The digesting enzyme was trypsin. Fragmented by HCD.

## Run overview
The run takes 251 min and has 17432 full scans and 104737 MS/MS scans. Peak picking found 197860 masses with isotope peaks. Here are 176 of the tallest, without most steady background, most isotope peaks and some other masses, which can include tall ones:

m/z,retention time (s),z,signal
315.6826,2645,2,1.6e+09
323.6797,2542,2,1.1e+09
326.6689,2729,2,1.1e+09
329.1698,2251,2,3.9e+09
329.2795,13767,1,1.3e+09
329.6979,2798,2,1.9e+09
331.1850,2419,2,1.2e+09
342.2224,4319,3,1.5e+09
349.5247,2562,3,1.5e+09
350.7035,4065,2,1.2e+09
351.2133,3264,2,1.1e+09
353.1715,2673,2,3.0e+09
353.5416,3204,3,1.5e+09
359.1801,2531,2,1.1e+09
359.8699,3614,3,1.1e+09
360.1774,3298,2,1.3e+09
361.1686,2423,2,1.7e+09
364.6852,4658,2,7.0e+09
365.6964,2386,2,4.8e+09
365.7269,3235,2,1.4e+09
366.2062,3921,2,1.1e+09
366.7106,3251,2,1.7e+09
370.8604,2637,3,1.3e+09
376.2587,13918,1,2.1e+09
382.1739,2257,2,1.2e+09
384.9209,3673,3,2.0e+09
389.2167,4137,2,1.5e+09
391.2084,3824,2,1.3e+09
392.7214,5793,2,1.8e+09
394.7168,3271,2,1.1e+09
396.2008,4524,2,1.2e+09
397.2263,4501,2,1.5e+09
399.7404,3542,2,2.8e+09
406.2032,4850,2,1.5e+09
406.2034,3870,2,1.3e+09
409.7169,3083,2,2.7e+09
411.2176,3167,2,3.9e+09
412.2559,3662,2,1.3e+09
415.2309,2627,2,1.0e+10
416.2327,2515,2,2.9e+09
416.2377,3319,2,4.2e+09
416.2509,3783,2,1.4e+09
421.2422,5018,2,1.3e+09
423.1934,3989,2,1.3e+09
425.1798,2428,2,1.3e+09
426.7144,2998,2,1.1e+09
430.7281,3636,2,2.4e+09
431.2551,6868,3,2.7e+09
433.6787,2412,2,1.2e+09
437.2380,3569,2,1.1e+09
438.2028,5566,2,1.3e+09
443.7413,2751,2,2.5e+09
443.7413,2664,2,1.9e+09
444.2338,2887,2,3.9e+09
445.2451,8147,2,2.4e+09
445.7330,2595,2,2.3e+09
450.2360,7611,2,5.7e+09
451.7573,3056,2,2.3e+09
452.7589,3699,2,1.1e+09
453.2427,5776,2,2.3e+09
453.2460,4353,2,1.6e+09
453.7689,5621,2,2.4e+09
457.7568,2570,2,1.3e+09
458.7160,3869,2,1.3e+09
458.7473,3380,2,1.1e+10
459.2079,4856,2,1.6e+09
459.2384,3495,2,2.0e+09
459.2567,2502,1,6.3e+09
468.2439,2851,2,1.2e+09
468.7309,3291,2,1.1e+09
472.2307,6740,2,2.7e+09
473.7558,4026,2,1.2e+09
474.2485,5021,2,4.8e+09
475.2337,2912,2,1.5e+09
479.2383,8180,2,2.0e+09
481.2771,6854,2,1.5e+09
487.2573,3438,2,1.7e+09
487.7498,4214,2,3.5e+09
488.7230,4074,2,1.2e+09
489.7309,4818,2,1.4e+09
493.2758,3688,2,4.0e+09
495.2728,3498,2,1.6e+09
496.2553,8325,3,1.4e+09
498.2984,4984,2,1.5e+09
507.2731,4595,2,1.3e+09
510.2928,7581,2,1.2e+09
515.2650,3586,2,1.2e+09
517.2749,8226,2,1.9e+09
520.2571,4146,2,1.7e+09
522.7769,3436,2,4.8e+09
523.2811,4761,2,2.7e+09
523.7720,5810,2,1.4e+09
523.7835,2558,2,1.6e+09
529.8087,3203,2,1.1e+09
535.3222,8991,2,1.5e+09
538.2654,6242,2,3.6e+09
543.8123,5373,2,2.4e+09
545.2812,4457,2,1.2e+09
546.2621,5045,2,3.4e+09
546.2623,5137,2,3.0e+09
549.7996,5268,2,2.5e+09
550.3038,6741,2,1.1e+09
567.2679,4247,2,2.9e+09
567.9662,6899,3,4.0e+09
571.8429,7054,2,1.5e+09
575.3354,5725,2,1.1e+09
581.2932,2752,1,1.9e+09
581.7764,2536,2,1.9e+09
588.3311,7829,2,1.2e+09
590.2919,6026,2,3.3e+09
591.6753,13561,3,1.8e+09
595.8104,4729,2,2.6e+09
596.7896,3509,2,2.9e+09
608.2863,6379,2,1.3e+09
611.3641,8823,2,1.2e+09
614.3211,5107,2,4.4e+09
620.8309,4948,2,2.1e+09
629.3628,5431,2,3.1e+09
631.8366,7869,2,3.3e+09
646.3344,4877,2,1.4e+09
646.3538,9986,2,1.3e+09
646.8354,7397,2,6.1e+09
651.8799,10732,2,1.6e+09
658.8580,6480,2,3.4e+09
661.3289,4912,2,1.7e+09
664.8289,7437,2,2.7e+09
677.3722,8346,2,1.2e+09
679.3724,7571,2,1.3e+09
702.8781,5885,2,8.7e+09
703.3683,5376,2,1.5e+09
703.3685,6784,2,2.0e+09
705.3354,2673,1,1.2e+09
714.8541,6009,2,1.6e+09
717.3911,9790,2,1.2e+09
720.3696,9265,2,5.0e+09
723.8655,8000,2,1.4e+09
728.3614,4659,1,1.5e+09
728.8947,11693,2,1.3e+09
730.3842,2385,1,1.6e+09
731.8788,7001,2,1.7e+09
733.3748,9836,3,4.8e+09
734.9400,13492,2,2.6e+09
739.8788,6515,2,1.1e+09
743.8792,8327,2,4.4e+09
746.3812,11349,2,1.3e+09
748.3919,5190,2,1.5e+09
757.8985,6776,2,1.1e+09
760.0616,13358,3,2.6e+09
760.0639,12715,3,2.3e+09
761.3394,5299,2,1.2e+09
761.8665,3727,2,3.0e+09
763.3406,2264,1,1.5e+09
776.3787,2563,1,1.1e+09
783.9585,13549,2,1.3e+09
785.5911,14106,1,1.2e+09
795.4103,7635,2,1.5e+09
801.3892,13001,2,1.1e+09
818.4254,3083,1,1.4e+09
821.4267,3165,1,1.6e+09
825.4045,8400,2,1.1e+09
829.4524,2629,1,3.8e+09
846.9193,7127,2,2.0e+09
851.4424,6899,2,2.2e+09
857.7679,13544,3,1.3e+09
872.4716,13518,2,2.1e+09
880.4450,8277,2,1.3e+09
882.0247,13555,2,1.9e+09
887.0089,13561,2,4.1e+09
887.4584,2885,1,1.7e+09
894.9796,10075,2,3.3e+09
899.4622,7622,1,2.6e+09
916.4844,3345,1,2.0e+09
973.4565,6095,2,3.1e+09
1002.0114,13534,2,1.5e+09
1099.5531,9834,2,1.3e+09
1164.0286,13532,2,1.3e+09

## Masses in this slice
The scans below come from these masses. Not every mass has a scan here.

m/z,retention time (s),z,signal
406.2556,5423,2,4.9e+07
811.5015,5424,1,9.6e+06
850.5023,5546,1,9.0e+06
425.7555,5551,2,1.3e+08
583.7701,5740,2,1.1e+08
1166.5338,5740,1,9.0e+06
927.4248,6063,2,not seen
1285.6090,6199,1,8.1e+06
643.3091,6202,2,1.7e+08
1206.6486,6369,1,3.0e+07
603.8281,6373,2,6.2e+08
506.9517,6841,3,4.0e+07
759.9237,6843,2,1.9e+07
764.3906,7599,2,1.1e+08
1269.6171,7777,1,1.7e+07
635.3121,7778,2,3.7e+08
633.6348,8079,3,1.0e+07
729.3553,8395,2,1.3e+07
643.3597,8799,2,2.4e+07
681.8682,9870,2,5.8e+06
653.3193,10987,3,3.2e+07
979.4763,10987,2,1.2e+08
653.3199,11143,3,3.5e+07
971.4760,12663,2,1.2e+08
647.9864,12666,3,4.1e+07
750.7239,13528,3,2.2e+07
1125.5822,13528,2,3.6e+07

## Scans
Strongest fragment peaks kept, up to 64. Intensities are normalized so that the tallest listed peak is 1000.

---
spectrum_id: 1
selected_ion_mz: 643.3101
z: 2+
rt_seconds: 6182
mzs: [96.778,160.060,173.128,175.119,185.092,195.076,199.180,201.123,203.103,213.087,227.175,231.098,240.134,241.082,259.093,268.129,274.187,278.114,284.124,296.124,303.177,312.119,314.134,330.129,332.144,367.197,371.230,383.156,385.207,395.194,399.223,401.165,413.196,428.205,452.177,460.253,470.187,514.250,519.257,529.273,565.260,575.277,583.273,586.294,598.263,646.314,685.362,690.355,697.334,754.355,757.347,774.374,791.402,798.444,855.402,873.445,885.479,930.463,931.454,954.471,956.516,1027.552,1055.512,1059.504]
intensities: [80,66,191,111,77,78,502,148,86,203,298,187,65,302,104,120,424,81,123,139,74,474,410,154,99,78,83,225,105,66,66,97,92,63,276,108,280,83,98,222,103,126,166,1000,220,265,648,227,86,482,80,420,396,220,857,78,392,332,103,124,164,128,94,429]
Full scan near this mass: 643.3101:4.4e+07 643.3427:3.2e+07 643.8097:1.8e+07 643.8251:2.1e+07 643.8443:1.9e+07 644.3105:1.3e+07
Candidates:
1. ETTVTGVEM(+15.99)FR (near certain)
Explained peaks: y7 at 855.402 | y6 at 754.355 | b3-H2O at 314.134 | y7-CH4SO at 791.402 | y6-CH4SO at 690.355 | y4 at 598.263 | b2-H2O at 213.087 | b2 at 231.098 | y8 at 954.471 | y1 at 175.119 | b3 at 332.144 | y9-H2O 2+ at 519.257 | y9 at 1055.512 | a2 at 203.103 | y5 at 697.334 | b5-H2O at 514.250 | y7 2+ at 428.205

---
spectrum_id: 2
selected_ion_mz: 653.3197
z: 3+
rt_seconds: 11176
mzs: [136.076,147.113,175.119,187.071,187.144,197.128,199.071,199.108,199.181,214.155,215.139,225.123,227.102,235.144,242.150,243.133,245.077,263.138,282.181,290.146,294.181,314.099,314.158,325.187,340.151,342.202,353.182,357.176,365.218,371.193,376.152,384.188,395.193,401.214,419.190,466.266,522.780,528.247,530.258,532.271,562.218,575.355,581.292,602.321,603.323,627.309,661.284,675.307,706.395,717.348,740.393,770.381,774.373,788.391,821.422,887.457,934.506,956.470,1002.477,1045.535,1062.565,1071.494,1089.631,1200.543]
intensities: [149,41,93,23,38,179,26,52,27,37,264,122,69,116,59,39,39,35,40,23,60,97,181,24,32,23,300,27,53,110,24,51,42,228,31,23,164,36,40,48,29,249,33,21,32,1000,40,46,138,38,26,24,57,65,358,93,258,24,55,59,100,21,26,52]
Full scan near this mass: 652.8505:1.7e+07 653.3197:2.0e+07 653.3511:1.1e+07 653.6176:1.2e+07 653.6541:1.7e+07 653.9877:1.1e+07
Candidates:
1. ILDLM(+15.99)DAVDESIPEPER (near certain)
Explained peaks: y5 at 627.309 | y3 at 401.214 | y5 2+ at 314.158 | b8 at 887.457 | y1 at 175.119 | b7 at 788.391 | b9 at 1002.477 | b11-H2O at 1200.543 | y3-NH3 at 384.188 | y4 at 530.258 | b6 at 717.348 | a2 at 199.181 | y6 at 740.393 | b7-H2O at 770.381 | int DLM(+15.99) at 376.152 | y8 at 956.470 | b3 at 342.202 | b5 at 602.321 | y9 at 1071.494

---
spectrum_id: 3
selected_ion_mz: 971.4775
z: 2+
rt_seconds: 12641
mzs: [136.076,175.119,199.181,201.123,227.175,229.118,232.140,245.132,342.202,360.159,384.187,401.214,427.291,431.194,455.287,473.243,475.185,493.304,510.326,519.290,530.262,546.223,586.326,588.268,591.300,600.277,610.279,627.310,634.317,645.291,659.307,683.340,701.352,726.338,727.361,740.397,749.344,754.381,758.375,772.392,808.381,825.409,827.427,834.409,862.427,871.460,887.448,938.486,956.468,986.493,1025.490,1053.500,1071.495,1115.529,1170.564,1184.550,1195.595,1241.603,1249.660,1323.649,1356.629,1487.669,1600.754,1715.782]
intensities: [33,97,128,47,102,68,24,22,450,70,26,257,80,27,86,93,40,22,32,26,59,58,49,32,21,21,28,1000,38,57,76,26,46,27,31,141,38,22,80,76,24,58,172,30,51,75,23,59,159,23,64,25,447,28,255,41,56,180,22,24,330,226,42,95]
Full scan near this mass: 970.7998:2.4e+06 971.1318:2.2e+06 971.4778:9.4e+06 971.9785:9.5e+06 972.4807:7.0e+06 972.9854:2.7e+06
Against scan 2, this peptide measures about 16.00 Da lighter. Shared peaks include that scan's b3, y1, y3, y4, y5, y6, y8 and y9. Shifted by that mass: scan 2's b5 to 586.326, b6 to 701.352, b7 to 772.392, b8 to 871.460, b9 to 986.493.
Candidates:
1. ILDLMDAVDESIPEPER (near certain)
Explained peaks: y5 at 627.310 | b3 at 342.202 | y9 at 1071.495 | y12 at 1356.629 | y3 at 401.214 | y10 at 1170.564 | y13 at 1487.669 | y11 at 1241.603 | y7 at 827.427 | y8 at 956.468 | y6 at 740.397 | a2 at 199.181 | b2 at 227.175 | y1 at 175.119 | y15 at 1715.782 | int LDLM at 473.243 | b4 at 455.287 | a4 at 427.291 | b7 at 772.392 | b8 at 871.460 | int DLM at 360.159 | int LD at 229.118 | y4 at 530.262 | b5 at 586.326 | int SI at 201.123 | b6 at 701.352 | y14 at 1600.754 | b11-H2O at 1184.550 | int DLMD at 475.185 | y5-NH3 at 610.279 | b10 at 1115.529 | int LMDA at 431.194 | b6-H2O at 683.340 | y3-NH3 at 384.187 | b9 at 986.493 | int LM at 245.132 | b7-H2O at 754.381

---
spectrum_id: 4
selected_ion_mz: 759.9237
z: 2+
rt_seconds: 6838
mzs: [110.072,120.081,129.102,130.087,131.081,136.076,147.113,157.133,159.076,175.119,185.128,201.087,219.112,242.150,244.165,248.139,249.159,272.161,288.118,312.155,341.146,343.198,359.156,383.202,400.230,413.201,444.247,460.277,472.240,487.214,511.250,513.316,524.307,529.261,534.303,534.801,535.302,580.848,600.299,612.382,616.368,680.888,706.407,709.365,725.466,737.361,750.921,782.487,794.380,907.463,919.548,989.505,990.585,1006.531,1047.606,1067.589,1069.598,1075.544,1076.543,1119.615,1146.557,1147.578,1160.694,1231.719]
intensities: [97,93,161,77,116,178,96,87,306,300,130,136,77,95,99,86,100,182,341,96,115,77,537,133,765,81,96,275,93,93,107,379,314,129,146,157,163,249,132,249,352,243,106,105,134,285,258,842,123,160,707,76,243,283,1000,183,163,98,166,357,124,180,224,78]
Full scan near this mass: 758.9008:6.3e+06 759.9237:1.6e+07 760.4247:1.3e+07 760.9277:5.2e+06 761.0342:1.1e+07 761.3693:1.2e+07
Candidates:
1. SAEALGAHGLVLPQR (near certain)
Explained peaks: y10 at 1047.606 | y7 at 782.487 | y3 at 400.230 | y8 at 919.548 | b4 at 359.156 | y4 at 513.316 | b12 at 1119.615 | y12 2+ at 616.368 | b3 at 288.118 | y10 2+ at 524.307 | b2 at 159.076 | y1 at 175.119 | b8 at 737.361 | b11 at 1006.531 | y8 2+ at 460.277 | p-H2O 2+ at 750.921 | y5 at 612.382 | y11 2+ at 580.848 | y13 2+ at 680.888 | y9 at 990.585 | y11 at 1160.694 | b10 at 907.463 | int AE at 201.087 | y6 at 725.466 | y3-NH3 at 383.202 | b7 at 600.299 | int AL at 185.128 | b6 at 529.261 | b9 at 794.380 | a2 at 131.081 | b4-H2O at 341.146 | b6-H2O at 511.250 | a8 at 709.365 | imm. H at 110.072 | a5 at 444.247 | int ALG at 242.150 | b5 at 472.240 | int AL-CO at 157.133 | y12 at 1231.719

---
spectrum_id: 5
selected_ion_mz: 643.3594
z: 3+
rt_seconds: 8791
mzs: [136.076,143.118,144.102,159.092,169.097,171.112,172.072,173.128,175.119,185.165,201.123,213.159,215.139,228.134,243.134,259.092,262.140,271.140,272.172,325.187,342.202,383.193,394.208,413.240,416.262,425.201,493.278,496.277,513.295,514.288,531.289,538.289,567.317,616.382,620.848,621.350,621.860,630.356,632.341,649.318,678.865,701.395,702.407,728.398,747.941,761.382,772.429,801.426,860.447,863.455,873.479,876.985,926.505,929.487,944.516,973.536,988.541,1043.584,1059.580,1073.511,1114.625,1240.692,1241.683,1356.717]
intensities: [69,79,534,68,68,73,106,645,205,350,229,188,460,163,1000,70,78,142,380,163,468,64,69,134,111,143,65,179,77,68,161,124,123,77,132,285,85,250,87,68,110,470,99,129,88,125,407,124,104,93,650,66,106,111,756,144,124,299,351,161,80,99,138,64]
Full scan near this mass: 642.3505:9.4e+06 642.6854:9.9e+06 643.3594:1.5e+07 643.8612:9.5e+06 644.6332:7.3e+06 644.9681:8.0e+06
Candidates:
1. SLGNVVDPAVLVEGGKNEK via the M+3 peak (likely)
2. SLGN(+0.98)VVDPAVLVEGGKNEK via the M+2 peak (long shot)
The 1 Da shift has two readings: isotope or deamidation.
Explained peaks (top candidate): a2 at 173.128 | y12 2+ M+1 at 621.350 | b2 at 201.123 | y9 at 973.536 | y12 M+1 at 1241.683 | y12 2+ at 620.848 | y7 at 761.382 | y8 at 860.447 | y12 at 1240.692 | y6 at 632.341 | y12 2+ M+2 at 621.860

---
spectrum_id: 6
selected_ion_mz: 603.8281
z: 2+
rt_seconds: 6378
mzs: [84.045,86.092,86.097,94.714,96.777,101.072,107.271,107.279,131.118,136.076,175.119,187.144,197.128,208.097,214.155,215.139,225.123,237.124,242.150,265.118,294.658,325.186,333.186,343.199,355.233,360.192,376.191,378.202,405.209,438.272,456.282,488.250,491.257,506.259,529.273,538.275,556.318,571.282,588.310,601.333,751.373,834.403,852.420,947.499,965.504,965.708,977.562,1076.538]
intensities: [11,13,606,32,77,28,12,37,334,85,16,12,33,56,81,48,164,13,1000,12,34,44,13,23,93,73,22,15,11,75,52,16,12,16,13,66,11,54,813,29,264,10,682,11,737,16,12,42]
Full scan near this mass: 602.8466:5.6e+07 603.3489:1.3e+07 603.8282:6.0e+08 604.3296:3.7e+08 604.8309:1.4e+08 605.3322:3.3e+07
Candidates:
1. LQITYPASTGR (near certain)
Explained peaks: b2 at 242.150 | y6 at 588.310 | y9 at 965.504 | y8 at 852.420 | imm. L/I at 86.097 | y7 at 751.373 | b2-NH3 at 225.123 | b3 at 355.233 | imm. Y at 136.076 | a2 at 214.155 | b4-H2O at 438.272 | int ITY-H2O at 360.192 | y10-H2O 2+ at 538.275 | y6-NH3 at 571.282 | b4 at 456.282 | int IT at 215.139 | int QIT-H2O at 325.186 | y10-NH3 at 1076.538 | y6 2+ at 294.658 | int IT-H2O at 197.128 | b5-H2O at 601.333 | imm. Q at 101.072 | int QIT at 343.199 | y7 2+ at 376.191 | y1 at 175.119 | int QITY at 506.259 | int ITY at 378.202 | y5-H2O 2+ at 237.124 | y3 at 333.186 | y5 at 491.257 | int TY at 265.118 | int IT-CO at 187.144 | imm. Q-NH3 at 84.045 | y9-H2O at 947.499 | y8-H2O at 834.403

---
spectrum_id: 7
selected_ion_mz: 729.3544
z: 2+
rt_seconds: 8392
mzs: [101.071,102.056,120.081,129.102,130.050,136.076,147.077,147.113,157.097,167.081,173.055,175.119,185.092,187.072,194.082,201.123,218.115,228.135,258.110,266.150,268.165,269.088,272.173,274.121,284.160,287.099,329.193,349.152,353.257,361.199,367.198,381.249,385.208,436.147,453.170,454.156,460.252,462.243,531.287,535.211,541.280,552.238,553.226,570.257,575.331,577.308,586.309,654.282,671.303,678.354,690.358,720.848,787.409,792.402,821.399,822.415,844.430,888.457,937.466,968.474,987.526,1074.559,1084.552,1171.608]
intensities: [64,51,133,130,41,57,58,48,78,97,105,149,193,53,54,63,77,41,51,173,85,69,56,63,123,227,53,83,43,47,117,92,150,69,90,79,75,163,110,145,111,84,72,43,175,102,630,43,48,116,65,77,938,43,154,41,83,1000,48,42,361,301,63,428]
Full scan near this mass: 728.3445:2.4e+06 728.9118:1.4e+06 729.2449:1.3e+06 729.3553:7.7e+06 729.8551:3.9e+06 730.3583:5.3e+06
Candidates:
1. DGNPSVTPDITWR (near certain)
Explained peaks: y7 at 888.457 | y6 at 787.409 | y10 2+ at 586.309 | y10 at 1171.608 | y8 at 987.526 | y9 at 1074.559 | b3 at 287.099 | int PS at 185.092 | y4 at 575.331 | int PSV-H2O at 266.150 | y3 at 462.243 | int PSVT at 385.208 | y1 at 175.119 | int PSV at 284.160 | b2 at 173.055 | y10-H2O 2+ at 577.308 | int PS-H2O at 167.081 | b5-H2O at 453.170 | b6-H2O at 552.238 | b5-NH3 at 454.156 | int PS-CO at 157.097 | p-NH3 2+ at 720.848 | b6-NH3 at 553.226 | b3-H2O at 269.088 | y5 at 690.358 | int VT at 201.123 | b7 at 671.303 | y2 at 361.199 | b6 at 570.257

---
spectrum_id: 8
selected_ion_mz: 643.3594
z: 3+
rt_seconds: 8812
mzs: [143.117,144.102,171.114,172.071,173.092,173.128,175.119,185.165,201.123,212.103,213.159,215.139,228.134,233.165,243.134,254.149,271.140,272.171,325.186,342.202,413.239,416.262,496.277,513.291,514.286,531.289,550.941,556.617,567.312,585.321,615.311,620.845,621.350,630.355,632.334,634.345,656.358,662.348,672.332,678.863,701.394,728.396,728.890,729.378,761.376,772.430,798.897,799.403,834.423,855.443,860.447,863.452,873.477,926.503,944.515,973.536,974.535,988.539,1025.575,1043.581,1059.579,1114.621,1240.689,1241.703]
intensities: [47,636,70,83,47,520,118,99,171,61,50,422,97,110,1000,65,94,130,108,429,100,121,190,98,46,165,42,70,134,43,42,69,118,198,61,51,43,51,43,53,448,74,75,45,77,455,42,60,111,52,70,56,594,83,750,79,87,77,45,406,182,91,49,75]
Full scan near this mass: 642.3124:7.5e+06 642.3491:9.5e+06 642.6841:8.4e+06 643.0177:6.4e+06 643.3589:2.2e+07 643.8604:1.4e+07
Candidates:
1. SLGNVVDPAVLVEGGKNEK via the M+3 peak (likely)
2. SLGN(+0.98)VVDPAVLVEGGKNEK via the M+2 peak (long shot)
The 1 Da shift has two readings: isotope or deamidation.
Explained peaks (top candidate): a2 at 173.128 | b2 at 201.123 | y12 2+ M+1 at 621.350 | y9 M+1 at 974.535 | y9 at 973.536 | y7 at 761.376 | y12 M+1 at 1241.703 | y8 at 860.447 | y12 2+ at 620.845 | y6 at 632.334 | y12 at 1240.689 | y6-NH3 at 615.311

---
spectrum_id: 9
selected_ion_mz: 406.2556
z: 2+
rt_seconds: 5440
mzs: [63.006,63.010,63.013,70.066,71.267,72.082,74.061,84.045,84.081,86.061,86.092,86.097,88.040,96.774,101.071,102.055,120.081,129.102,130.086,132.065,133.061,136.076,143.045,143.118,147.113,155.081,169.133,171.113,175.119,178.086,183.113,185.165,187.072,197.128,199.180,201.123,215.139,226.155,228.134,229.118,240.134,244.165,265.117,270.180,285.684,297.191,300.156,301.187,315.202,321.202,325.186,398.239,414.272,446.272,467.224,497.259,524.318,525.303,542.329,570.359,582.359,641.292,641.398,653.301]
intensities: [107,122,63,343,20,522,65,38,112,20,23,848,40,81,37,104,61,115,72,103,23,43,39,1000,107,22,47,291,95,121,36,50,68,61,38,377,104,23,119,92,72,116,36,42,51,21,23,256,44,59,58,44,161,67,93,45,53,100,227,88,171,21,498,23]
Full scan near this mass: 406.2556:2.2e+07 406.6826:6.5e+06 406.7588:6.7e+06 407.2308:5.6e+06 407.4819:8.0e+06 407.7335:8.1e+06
Candidates:
1. GLVQIGPK (near certain)
Explained peaks: a2 at 143.118 | imm. L/I at 86.097 | imm. V at 72.082 | y6 at 641.398 | imm. P at 70.066 | b2 at 171.113 | y3 at 301.187 | y5 at 542.329 | y4 at 414.272 | int VQ at 228.134 | y2 at 244.165 | y1-H2O at 129.102 | imm. K-NH3 at 84.081 | y1 at 147.113 | y5-NH3 at 525.303 | y1-NH3 at 130.086 | y6 2+ at 321.202 | b4 at 398.239 | b3 at 270.180 | imm. Q-NH3 at 84.045 | imm. Q at 101.071 | y2-H2O at 226.155 | int GP at 155.081

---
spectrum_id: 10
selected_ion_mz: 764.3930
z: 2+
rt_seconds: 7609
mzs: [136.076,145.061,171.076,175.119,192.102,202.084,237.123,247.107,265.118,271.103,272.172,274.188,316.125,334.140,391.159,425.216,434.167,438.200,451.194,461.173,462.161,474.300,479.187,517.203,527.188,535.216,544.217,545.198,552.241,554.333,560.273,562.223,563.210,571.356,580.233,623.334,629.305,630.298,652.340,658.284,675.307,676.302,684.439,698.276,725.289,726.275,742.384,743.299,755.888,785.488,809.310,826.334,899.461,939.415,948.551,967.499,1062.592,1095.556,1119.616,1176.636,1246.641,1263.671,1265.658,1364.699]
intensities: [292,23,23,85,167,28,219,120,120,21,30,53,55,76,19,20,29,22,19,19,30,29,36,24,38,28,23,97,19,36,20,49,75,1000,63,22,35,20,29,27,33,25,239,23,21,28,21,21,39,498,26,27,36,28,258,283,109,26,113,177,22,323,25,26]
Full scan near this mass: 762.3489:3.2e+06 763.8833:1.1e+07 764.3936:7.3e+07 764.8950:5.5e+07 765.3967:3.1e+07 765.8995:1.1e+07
Candidates:
1. YTSGGNYTIPTVVR (near certain)
Explained peaks: y5 at 571.356 | y7 at 785.488 | y12 at 1263.671 | imm. Y at 136.076 | y8 at 948.551 | y6 at 684.439 | a2 at 237.123 | y11 at 1176.636 | b2-H2O at 247.107 | b2 at 265.118 | y10 at 1119.616 | y9 at 1062.592 | y1 at 175.119 | b3-H2O at 334.140 | b6-NH3 at 563.210 | b6 at 580.233 | int SGGN at 316.125 | y2 at 274.188 | b6-H2O at 562.223 | y5-NH3 at 554.333 | y4 at 474.300 | int SGG at 202.084 | b9-H2O at 939.415 | b7-NH3 at 726.275 | b8-H2O at 826.334 | int SG at 145.061 | y12-NH3 at 1246.641 | y12-H2O 2+ at 623.334 | b7-H2O at 725.289 | b7 at 743.299 | b4-H2O at 391.159 | a6 at 552.241

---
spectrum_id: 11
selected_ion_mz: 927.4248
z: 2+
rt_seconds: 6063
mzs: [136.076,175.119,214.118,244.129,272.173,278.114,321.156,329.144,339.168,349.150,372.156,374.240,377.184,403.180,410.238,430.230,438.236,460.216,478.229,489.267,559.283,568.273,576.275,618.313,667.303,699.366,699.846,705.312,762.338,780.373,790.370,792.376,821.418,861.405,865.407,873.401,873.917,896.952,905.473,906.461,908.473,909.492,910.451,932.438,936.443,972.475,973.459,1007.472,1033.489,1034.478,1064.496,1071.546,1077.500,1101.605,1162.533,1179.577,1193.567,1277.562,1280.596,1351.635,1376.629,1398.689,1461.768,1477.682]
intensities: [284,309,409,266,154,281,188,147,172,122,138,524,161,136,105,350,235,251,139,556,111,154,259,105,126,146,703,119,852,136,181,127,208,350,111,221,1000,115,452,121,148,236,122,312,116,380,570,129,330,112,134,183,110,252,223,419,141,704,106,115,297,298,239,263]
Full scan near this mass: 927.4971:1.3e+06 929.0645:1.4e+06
Candidates:
1. VNYTVDETAVGEGGSARE (very likely)
Explained peaks: y8 at 762.338 | y13 at 1277.562 | b2 at 214.118 | y9 at 861.405 | y11 at 1033.489 | y10 at 932.438 | y14 at 1376.629 | imm. Y at 136.076 | y15 at 1477.682 | y6 at 576.275 | b4-H2O at 460.216 | y12 at 1162.533 | b3 at 377.184 | b4 at 478.229 | y7 at 705.312 | y11 M+1 at 1034.478 | b5-H2O at 559.283

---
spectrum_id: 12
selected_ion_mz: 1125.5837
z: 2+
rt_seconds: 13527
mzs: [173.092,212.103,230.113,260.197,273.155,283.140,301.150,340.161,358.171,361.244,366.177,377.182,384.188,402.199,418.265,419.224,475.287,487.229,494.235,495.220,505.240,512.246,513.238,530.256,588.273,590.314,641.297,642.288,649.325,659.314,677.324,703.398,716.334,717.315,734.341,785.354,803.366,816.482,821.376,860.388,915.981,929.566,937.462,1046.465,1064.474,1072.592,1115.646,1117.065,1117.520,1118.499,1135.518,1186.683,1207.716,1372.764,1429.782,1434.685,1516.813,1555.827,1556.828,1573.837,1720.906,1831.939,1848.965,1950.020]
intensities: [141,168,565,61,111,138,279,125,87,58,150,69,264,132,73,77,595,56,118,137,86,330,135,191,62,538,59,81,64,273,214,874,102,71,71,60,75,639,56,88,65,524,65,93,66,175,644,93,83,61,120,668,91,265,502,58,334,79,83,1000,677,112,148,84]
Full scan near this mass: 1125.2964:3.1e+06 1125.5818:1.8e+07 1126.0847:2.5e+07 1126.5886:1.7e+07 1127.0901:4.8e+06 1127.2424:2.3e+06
Candidates: unknown

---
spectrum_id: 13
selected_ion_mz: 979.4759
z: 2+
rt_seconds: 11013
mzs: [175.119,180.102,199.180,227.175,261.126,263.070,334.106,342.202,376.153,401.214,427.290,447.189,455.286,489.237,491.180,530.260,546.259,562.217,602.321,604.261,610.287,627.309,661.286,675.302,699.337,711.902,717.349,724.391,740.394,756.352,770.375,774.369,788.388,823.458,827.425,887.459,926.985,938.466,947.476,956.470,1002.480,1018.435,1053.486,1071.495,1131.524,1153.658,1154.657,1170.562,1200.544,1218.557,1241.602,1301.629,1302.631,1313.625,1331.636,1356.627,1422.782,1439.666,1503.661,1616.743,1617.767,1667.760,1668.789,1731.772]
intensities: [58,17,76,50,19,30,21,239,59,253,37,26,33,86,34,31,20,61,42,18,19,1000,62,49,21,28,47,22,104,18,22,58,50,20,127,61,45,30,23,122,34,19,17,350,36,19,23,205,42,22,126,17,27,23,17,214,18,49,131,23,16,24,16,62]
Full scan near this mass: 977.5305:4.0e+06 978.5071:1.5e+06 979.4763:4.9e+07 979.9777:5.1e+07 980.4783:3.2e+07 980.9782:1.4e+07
The same neutral mass as scan 2, at another charge, but 3 min earlier. The peaks in common include that scan's b9, y1, y3, y4, y5, y6, y8 and y9.
Candidates:
1. ILDLM(+15.99)DAVDESIPEPER (near certain)
Explained peaks: y5 at 627.309 | y9 at 1071.495 | y3 at 401.214 | b3 at 342.202 | y12 at 1356.627 | y10 at 1170.562 | y13 at 1503.661 | y7 at 827.425 | y11 at 1241.602 | y8 at 956.470 | y6 at 740.394 | int LDLM(+15.99) at 489.237 | a2 at 199.180 | y15 at 1731.772 | b8 at 887.459 | int DLM(+15.99) at 376.153 | y1 at 175.119 | b2 at 227.175 | b7 at 788.388 | y13-CH4SO at 1439.666 | b6 at 717.349 | b11-H2O at 1200.544 | b5 at 602.321 | a4 at 427.290 | b10 at 1131.524 | int DLM(+15.99)D at 491.180 | b9 at 1002.480 | b4 at 455.286 | y4 at 530.260 | int M(+15.99)D at 263.070 | int LM(+15.99)DA at 447.189 | y15-CH4SO at 1667.760 | y14 at 1616.743 | p-CH4SO 2+ at 947.476 | b12-H2O at 1313.625 | b11 at 1218.557 | b7-CH4SO at 724.391 | b7-H2O at 770.375 | b6-H2O at 699.337 | int M(+15.99)DA at 334.106 | b8-CH4SO at 823.458 | y5-NH3 at 610.287 | int LM(+15.99) at 261.126 | b12 at 1331.636 | y9-H2O at 1053.486 | y15-CH4SO M+1 at 1668.789 | y14 M+1 at 1617.767

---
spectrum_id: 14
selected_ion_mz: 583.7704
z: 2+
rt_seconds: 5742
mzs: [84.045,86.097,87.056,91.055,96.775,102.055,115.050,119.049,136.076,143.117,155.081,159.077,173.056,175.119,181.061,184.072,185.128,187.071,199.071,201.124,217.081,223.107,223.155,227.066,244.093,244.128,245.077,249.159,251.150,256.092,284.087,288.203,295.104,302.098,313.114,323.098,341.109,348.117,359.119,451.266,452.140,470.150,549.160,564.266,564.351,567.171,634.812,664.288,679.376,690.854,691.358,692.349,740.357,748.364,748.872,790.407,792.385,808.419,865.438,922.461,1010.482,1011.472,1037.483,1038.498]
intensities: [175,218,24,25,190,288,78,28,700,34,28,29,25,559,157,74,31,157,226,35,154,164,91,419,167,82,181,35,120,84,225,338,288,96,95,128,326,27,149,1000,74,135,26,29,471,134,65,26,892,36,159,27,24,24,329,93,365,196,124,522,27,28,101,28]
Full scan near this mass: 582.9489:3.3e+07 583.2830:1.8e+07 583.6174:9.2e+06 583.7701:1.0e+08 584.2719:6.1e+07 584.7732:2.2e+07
Candidates:
1. EDGGEDIYIR (near certain)
Explained peaks: y3 at 451.266 | y5 at 679.376 | imm. Y at 136.076 | y1 at 175.119 | y8 at 922.461 | y4 at 564.351 | b2-H2O at 227.066 | y2 at 288.203 | b4-H2O at 341.109 | a1 at 102.055 | b3-H2O at 284.087 | imm. L/I at 86.097 | y6 at 808.419 | b2 at 245.077 | imm. E-H2O at 84.045 | int GGE at 244.093 | int GE at 187.071 | a2 at 217.081 | b4 at 359.119 | b5-H2O at 470.150 | y7 at 865.438 | y9 at 1037.483 | b3 at 302.098 | y6-H2O at 790.407 | int GG at 115.050 | int GE-CO at 159.077 | y9 M+1 at 1038.498 | int DG at 173.056 | int GG-CO at 87.056

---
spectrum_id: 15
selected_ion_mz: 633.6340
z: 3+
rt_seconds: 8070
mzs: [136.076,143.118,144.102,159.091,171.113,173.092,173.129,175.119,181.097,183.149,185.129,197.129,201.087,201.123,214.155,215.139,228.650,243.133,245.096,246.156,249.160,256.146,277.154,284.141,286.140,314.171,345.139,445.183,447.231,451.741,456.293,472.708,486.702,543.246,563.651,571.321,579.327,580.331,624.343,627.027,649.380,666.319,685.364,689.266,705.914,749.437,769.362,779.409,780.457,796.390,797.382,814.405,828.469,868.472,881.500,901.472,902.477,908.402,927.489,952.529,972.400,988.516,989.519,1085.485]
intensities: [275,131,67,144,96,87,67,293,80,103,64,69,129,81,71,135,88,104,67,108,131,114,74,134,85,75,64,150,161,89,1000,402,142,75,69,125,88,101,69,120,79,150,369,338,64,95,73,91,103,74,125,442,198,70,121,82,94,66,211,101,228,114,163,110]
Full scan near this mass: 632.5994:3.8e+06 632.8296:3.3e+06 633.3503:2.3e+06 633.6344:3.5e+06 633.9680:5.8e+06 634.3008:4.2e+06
Candidates:
1. SGYHPM(+15.99)PWIEQDPAVR (very likely)
Explained peaks: y7 at 814.405 | y6 at 685.364 | b6 at 689.266 | y1 at 175.119 | imm. Y at 136.076 | b8 at 972.400 | y8 at 927.489 | b4 at 445.183 | imm. W at 159.091 | b8 2+ at 486.702 | y7-NH3 at 797.382 | b9 at 1085.485 | b9 2+ at 543.246 | y13 2+ at 796.390 | b8-CH4SO at 908.402 | b6 2+ at 345.139

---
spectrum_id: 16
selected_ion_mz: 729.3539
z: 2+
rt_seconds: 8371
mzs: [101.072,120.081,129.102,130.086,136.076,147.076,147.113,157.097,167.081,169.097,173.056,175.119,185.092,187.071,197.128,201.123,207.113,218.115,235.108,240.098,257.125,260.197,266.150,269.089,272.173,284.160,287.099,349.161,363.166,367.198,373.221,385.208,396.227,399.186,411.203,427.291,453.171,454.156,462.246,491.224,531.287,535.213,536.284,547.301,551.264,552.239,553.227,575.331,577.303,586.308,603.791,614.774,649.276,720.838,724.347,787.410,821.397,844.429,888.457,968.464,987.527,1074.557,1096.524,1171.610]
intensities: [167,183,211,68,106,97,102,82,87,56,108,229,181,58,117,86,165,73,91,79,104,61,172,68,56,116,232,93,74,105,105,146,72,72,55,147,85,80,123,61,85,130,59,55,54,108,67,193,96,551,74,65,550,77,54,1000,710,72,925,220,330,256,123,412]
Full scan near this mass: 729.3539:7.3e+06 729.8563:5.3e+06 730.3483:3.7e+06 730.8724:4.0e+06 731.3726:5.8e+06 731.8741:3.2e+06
The same precursor as scan 7 and at about the same time. Recurring here: scan 7's y3, y4, y6, y7, y8, y9, y10 and y10 2+.
Candidates:
1. DGNPSVTPDITWR (near certain)
Explained peaks: y6 at 787.410 | y7 at 888.457 | y10 2+ at 586.308 | y10 at 1171.610 | y8 at 987.527 | y9 at 1074.557 | b3 at 287.099 | y1 at 175.119 | y4 at 575.331 | int PS at 185.092 | int PSV-H2O at 266.150 | int PSVT at 385.208 | y3 at 462.246 | int PSV at 284.160 | b2 at 173.056 | b6-H2O at 552.239 | y10-H2O 2+ at 577.303 | int PS-H2O at 167.081 | int VT at 201.123 | b5-H2O at 453.171 | int PS-CO at 157.097 | b5-NH3 at 454.156 | p-NH3 2+ at 720.838 | b3-H2O at 269.089 | b6-NH3 at 553.227

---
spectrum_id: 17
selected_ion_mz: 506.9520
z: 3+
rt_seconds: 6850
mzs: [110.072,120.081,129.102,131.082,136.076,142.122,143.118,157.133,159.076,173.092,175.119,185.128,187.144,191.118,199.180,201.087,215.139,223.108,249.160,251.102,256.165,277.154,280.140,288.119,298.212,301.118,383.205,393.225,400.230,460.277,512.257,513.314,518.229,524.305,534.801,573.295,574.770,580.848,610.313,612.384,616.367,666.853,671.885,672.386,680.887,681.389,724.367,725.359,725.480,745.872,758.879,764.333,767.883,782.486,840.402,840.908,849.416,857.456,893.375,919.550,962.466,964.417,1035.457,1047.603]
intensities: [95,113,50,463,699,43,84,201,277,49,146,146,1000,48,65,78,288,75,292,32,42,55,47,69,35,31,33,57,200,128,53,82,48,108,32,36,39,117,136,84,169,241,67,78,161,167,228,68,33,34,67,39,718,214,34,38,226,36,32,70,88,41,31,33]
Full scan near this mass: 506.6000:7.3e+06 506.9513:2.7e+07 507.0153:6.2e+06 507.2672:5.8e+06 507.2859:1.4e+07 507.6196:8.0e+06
Same neutral mass as scan 4, in a different charge state and at about the same time. Shared peaks include that scan's y7, y8, y8 2+, y10, y10 2+, y11 2+, y12 2+ and y13 2+.
Candidates:
1. SAEALGAHGLVLPQR (near certain)
Explained peaks: a2 at 131.082 | b2 at 159.076 | y7 at 782.486 | y3 at 400.230 | y12 2+ at 616.367 | y13 2+ M+1 at 681.389 | y13 2+ at 680.887 | y1 at 175.119 | y8 2+ at 460.277 | y11 2+ at 580.848 | y10 2+ at 524.305 | imm. H at 110.072 | y5 at 612.384 | y4 at 513.314 | y13-H2O 2+ M+1 at 672.386 | y8 at 919.550 | b3 at 288.119 | y13-H2O 2+ at 671.885 | y10 at 1047.603 | y3-NH3 at 383.205

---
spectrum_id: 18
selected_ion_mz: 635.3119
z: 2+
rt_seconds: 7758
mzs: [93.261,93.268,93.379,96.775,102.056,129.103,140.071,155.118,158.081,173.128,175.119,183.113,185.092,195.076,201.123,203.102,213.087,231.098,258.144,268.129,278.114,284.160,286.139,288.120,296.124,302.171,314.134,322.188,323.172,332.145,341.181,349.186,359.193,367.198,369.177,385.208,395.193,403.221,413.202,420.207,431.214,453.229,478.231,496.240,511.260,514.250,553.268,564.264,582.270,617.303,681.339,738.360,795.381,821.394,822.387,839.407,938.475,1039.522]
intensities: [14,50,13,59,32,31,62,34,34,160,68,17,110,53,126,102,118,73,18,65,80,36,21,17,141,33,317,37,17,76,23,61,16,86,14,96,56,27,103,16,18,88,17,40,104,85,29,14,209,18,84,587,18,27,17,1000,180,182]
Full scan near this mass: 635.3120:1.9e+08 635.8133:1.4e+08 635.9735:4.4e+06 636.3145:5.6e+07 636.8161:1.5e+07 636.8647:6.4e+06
Compared with scan 1, this peptide measures about 16.00 Da lighter. The peaks in common include that scan's b2, b3 and y1. Shifted by that mass, divided by the ion's charge: scan 1's y4 to 582.270, y5 to 681.339, y6 to 738.360, y7 to 839.407, y7 2+ to 420.207.
Candidates:
1. ETTVTGVEMFR (near certain)
Explained peaks: y7 at 839.407 | y6 at 738.360 | b3-H2O at 314.134 | y4 at 582.270 | y9 at 1039.522 | y8 at 938.475 | int TV-CO at 173.128 | int TV at 201.123 | b2-H2O at 213.087 | y9-H2O 2+ at 511.260 | b4-H2O at 413.202 | a2 at 203.102 | y3 at 453.229 | b5-H2O at 514.250 | y5 at 681.339 | b3 at 332.145 | b2 at 231.098 | y1 at 175.119 | int GVE-H2O at 268.129 | y2 at 322.188 | int TTV-H2O at 284.160 | int TTV at 302.171 | a1 at 102.056 | y7-H2O at 821.394 | a4 at 403.221 | int GVE at 286.139 | int VTG at 258.144 | b4 at 431.214 | y7-NH3 at 822.387 | int TV-H2O at 183.113 | y7 2+ at 420.207 | int TVTG at 359.193 | y4-H2O at 564.264

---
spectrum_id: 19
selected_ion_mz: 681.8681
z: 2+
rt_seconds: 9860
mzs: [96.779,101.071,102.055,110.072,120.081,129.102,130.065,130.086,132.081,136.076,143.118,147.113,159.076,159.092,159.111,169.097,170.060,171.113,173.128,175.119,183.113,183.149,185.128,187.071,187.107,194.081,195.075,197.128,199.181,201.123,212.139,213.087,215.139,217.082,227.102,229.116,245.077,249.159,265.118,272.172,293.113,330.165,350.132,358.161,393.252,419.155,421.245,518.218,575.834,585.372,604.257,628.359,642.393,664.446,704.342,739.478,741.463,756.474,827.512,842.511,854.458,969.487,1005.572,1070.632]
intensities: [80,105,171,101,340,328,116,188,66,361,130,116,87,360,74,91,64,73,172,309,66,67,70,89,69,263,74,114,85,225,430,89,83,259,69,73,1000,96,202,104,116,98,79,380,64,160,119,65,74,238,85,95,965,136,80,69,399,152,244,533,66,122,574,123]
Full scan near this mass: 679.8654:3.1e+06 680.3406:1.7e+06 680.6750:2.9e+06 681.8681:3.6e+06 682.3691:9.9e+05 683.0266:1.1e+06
Candidates:
1. DEIYTVGPITVR (near certain)
Explained peaks: b2 at 245.077 | y6 at 642.393 | y9 at 1005.572 | y8 at 842.511 | y7 at 741.463 | b3 at 358.161 | imm. Y at 136.076 | y1 at 175.119 | a2 at 217.082 | y5 at 585.372 | int TV at 201.123 | int YT at 265.118 | int TV-CO at 173.128 | imm. E at 102.055 | int IT-H2O at 197.128 | a3 at 330.165 | b5-H2O at 604.257 | int IT at 215.139 | int TV-H2O at 183.113

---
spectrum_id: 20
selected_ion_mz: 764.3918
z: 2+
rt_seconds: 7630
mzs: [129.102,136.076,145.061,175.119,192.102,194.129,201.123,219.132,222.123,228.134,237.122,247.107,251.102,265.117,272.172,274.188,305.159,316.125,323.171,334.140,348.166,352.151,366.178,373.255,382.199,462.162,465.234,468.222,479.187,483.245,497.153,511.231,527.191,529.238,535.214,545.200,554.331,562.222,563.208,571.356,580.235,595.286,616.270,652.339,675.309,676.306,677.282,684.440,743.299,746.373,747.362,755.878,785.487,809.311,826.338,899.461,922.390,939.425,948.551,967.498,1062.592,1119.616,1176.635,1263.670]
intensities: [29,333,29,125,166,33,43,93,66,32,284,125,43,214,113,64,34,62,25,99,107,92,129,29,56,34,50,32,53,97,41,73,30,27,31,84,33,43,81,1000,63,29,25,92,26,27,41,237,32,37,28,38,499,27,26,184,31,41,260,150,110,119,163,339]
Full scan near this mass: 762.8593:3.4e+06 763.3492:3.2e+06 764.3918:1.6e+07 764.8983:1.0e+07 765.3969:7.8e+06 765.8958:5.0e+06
The same precursor as scan 10 and at about the same time. The peaks in common include that scan's y5, y6, y7, y8, y9, y10, y11 and y12.
Candidates:
1. YTSGGNYTIPTVVR (near certain)
Explained peaks: y5 at 571.356 | y7 at 785.487 | y12 at 1263.670 | imm. Y at 136.076 | a2 at 237.122 | y8 at 948.551 | y6 at 684.440 | b2 at 265.117 | y11 at 1176.635 | b2-H2O at 247.107 | y1 at 175.119 | y10 at 1119.616 | y9 at 1062.592 | b3-H2O at 334.140 | b3 at 352.151 | b6-NH3 at 563.208 | y2 at 274.188 | b6 at 580.235 | int SGGN at 316.125 | b6-H2O at 562.222 | int TV at 201.123 | b9-H2O at 939.425 | p-NH3 2+ at 755.878 | y5-NH3 at 554.331 | b7 at 743.299 | y3 at 373.255 | int SG at 145.061 | b8-H2O at 826.338

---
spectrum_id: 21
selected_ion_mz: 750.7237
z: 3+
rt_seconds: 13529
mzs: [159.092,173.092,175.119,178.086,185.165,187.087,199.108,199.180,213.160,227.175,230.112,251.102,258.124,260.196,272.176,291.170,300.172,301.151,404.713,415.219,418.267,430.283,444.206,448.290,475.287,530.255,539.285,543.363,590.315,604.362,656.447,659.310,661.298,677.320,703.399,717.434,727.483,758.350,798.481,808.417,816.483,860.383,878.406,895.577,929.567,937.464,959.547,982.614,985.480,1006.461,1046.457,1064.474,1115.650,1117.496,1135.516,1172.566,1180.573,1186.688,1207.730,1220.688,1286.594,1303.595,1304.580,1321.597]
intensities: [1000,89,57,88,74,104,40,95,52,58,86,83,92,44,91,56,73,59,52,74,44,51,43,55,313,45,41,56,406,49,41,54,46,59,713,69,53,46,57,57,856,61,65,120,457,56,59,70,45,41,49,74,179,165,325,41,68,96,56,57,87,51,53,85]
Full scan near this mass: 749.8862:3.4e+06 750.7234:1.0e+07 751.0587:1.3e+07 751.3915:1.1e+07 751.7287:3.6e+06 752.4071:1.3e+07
Candidates: no reliable match

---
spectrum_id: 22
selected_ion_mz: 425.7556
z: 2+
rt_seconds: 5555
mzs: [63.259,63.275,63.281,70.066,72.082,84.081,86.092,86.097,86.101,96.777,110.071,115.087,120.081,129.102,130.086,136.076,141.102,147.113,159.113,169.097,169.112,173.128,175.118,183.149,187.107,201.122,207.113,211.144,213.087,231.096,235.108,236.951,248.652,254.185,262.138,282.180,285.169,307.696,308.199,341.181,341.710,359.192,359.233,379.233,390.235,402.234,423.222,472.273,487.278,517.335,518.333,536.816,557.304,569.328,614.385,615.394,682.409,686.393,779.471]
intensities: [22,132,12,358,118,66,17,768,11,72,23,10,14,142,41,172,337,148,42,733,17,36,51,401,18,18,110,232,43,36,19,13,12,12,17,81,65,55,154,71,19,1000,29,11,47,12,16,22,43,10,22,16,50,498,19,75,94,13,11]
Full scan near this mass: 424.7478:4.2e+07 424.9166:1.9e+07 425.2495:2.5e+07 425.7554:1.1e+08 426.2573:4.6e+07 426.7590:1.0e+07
Candidates:
1. APIPLPDK (near certain)
Explained peaks: y3 at 359.192 | imm. L/I at 86.097 | b2 at 169.097 | y5 at 569.328 | int PI-CO at 183.149 | imm. P at 70.066 | a2 at 141.102 | int PI at 211.144 | int PIP at 308.199 | y1 at 147.113 | y1-H2O at 129.102 | y6 at 682.409 | b3 at 282.180 | y3-H2O at 341.181 | imm. K-NH3 at 84.081 | y5 2+ at 285.169 | y7 2+ at 390.235 | int PD at 213.087 | y1-NH3 at 130.086 | int PIPLP at 518.333 | y4 at 472.273 | y6 2+ at 341.710 | y2 at 262.138 | int PLPD at 423.222 | b7-H2O at 686.393 | a3 at 254.185 | y7 at 779.471 | b4 at 379.233

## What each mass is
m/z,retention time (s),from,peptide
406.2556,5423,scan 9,GLVQIGPK
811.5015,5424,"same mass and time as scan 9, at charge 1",GLVQIGPK
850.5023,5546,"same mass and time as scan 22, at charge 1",APIPLPDK
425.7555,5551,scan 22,APIPLPDK
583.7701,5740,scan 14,EDGGEDIYIR
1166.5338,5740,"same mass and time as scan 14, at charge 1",EDGGEDIYIR
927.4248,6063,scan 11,VNYTVDETAVGEGGSARE
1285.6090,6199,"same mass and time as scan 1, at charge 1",ETTVTGVEM(+15.99)FR
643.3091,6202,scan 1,ETTVTGVEM(+15.99)FR
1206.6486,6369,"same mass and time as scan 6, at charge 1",LQITYPASTGR
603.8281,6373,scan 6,LQITYPASTGR
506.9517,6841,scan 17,SAEALGAHGLVLPQR
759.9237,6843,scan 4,SAEALGAHGLVLPQR
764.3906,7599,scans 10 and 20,YTSGGNYTIPTVVR
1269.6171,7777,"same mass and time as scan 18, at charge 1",ETTVTGVEMFR
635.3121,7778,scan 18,ETTVTGVEMFR
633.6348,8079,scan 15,SGYHPM(+15.99)PWIEQDPAVR
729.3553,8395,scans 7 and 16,DGNPSVTPDITWR
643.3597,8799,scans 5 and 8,SLGNVVDPAVLVEGGKNEK via the M+3 peak (uncertain)
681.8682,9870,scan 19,DEIYTVGPITVR
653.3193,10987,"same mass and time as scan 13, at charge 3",ILDLM(+15.99)DAVDESIPEPER
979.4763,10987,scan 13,ILDLM(+15.99)DAVDESIPEPER
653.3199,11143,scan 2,ILDLM(+15.99)DAVDESIPEPER
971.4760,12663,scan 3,ILDLMDAVDESIPEPER
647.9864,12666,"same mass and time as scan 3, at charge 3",ILDLMDAVDESIPEPER
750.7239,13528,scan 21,not assigned
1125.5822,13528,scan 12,not assigned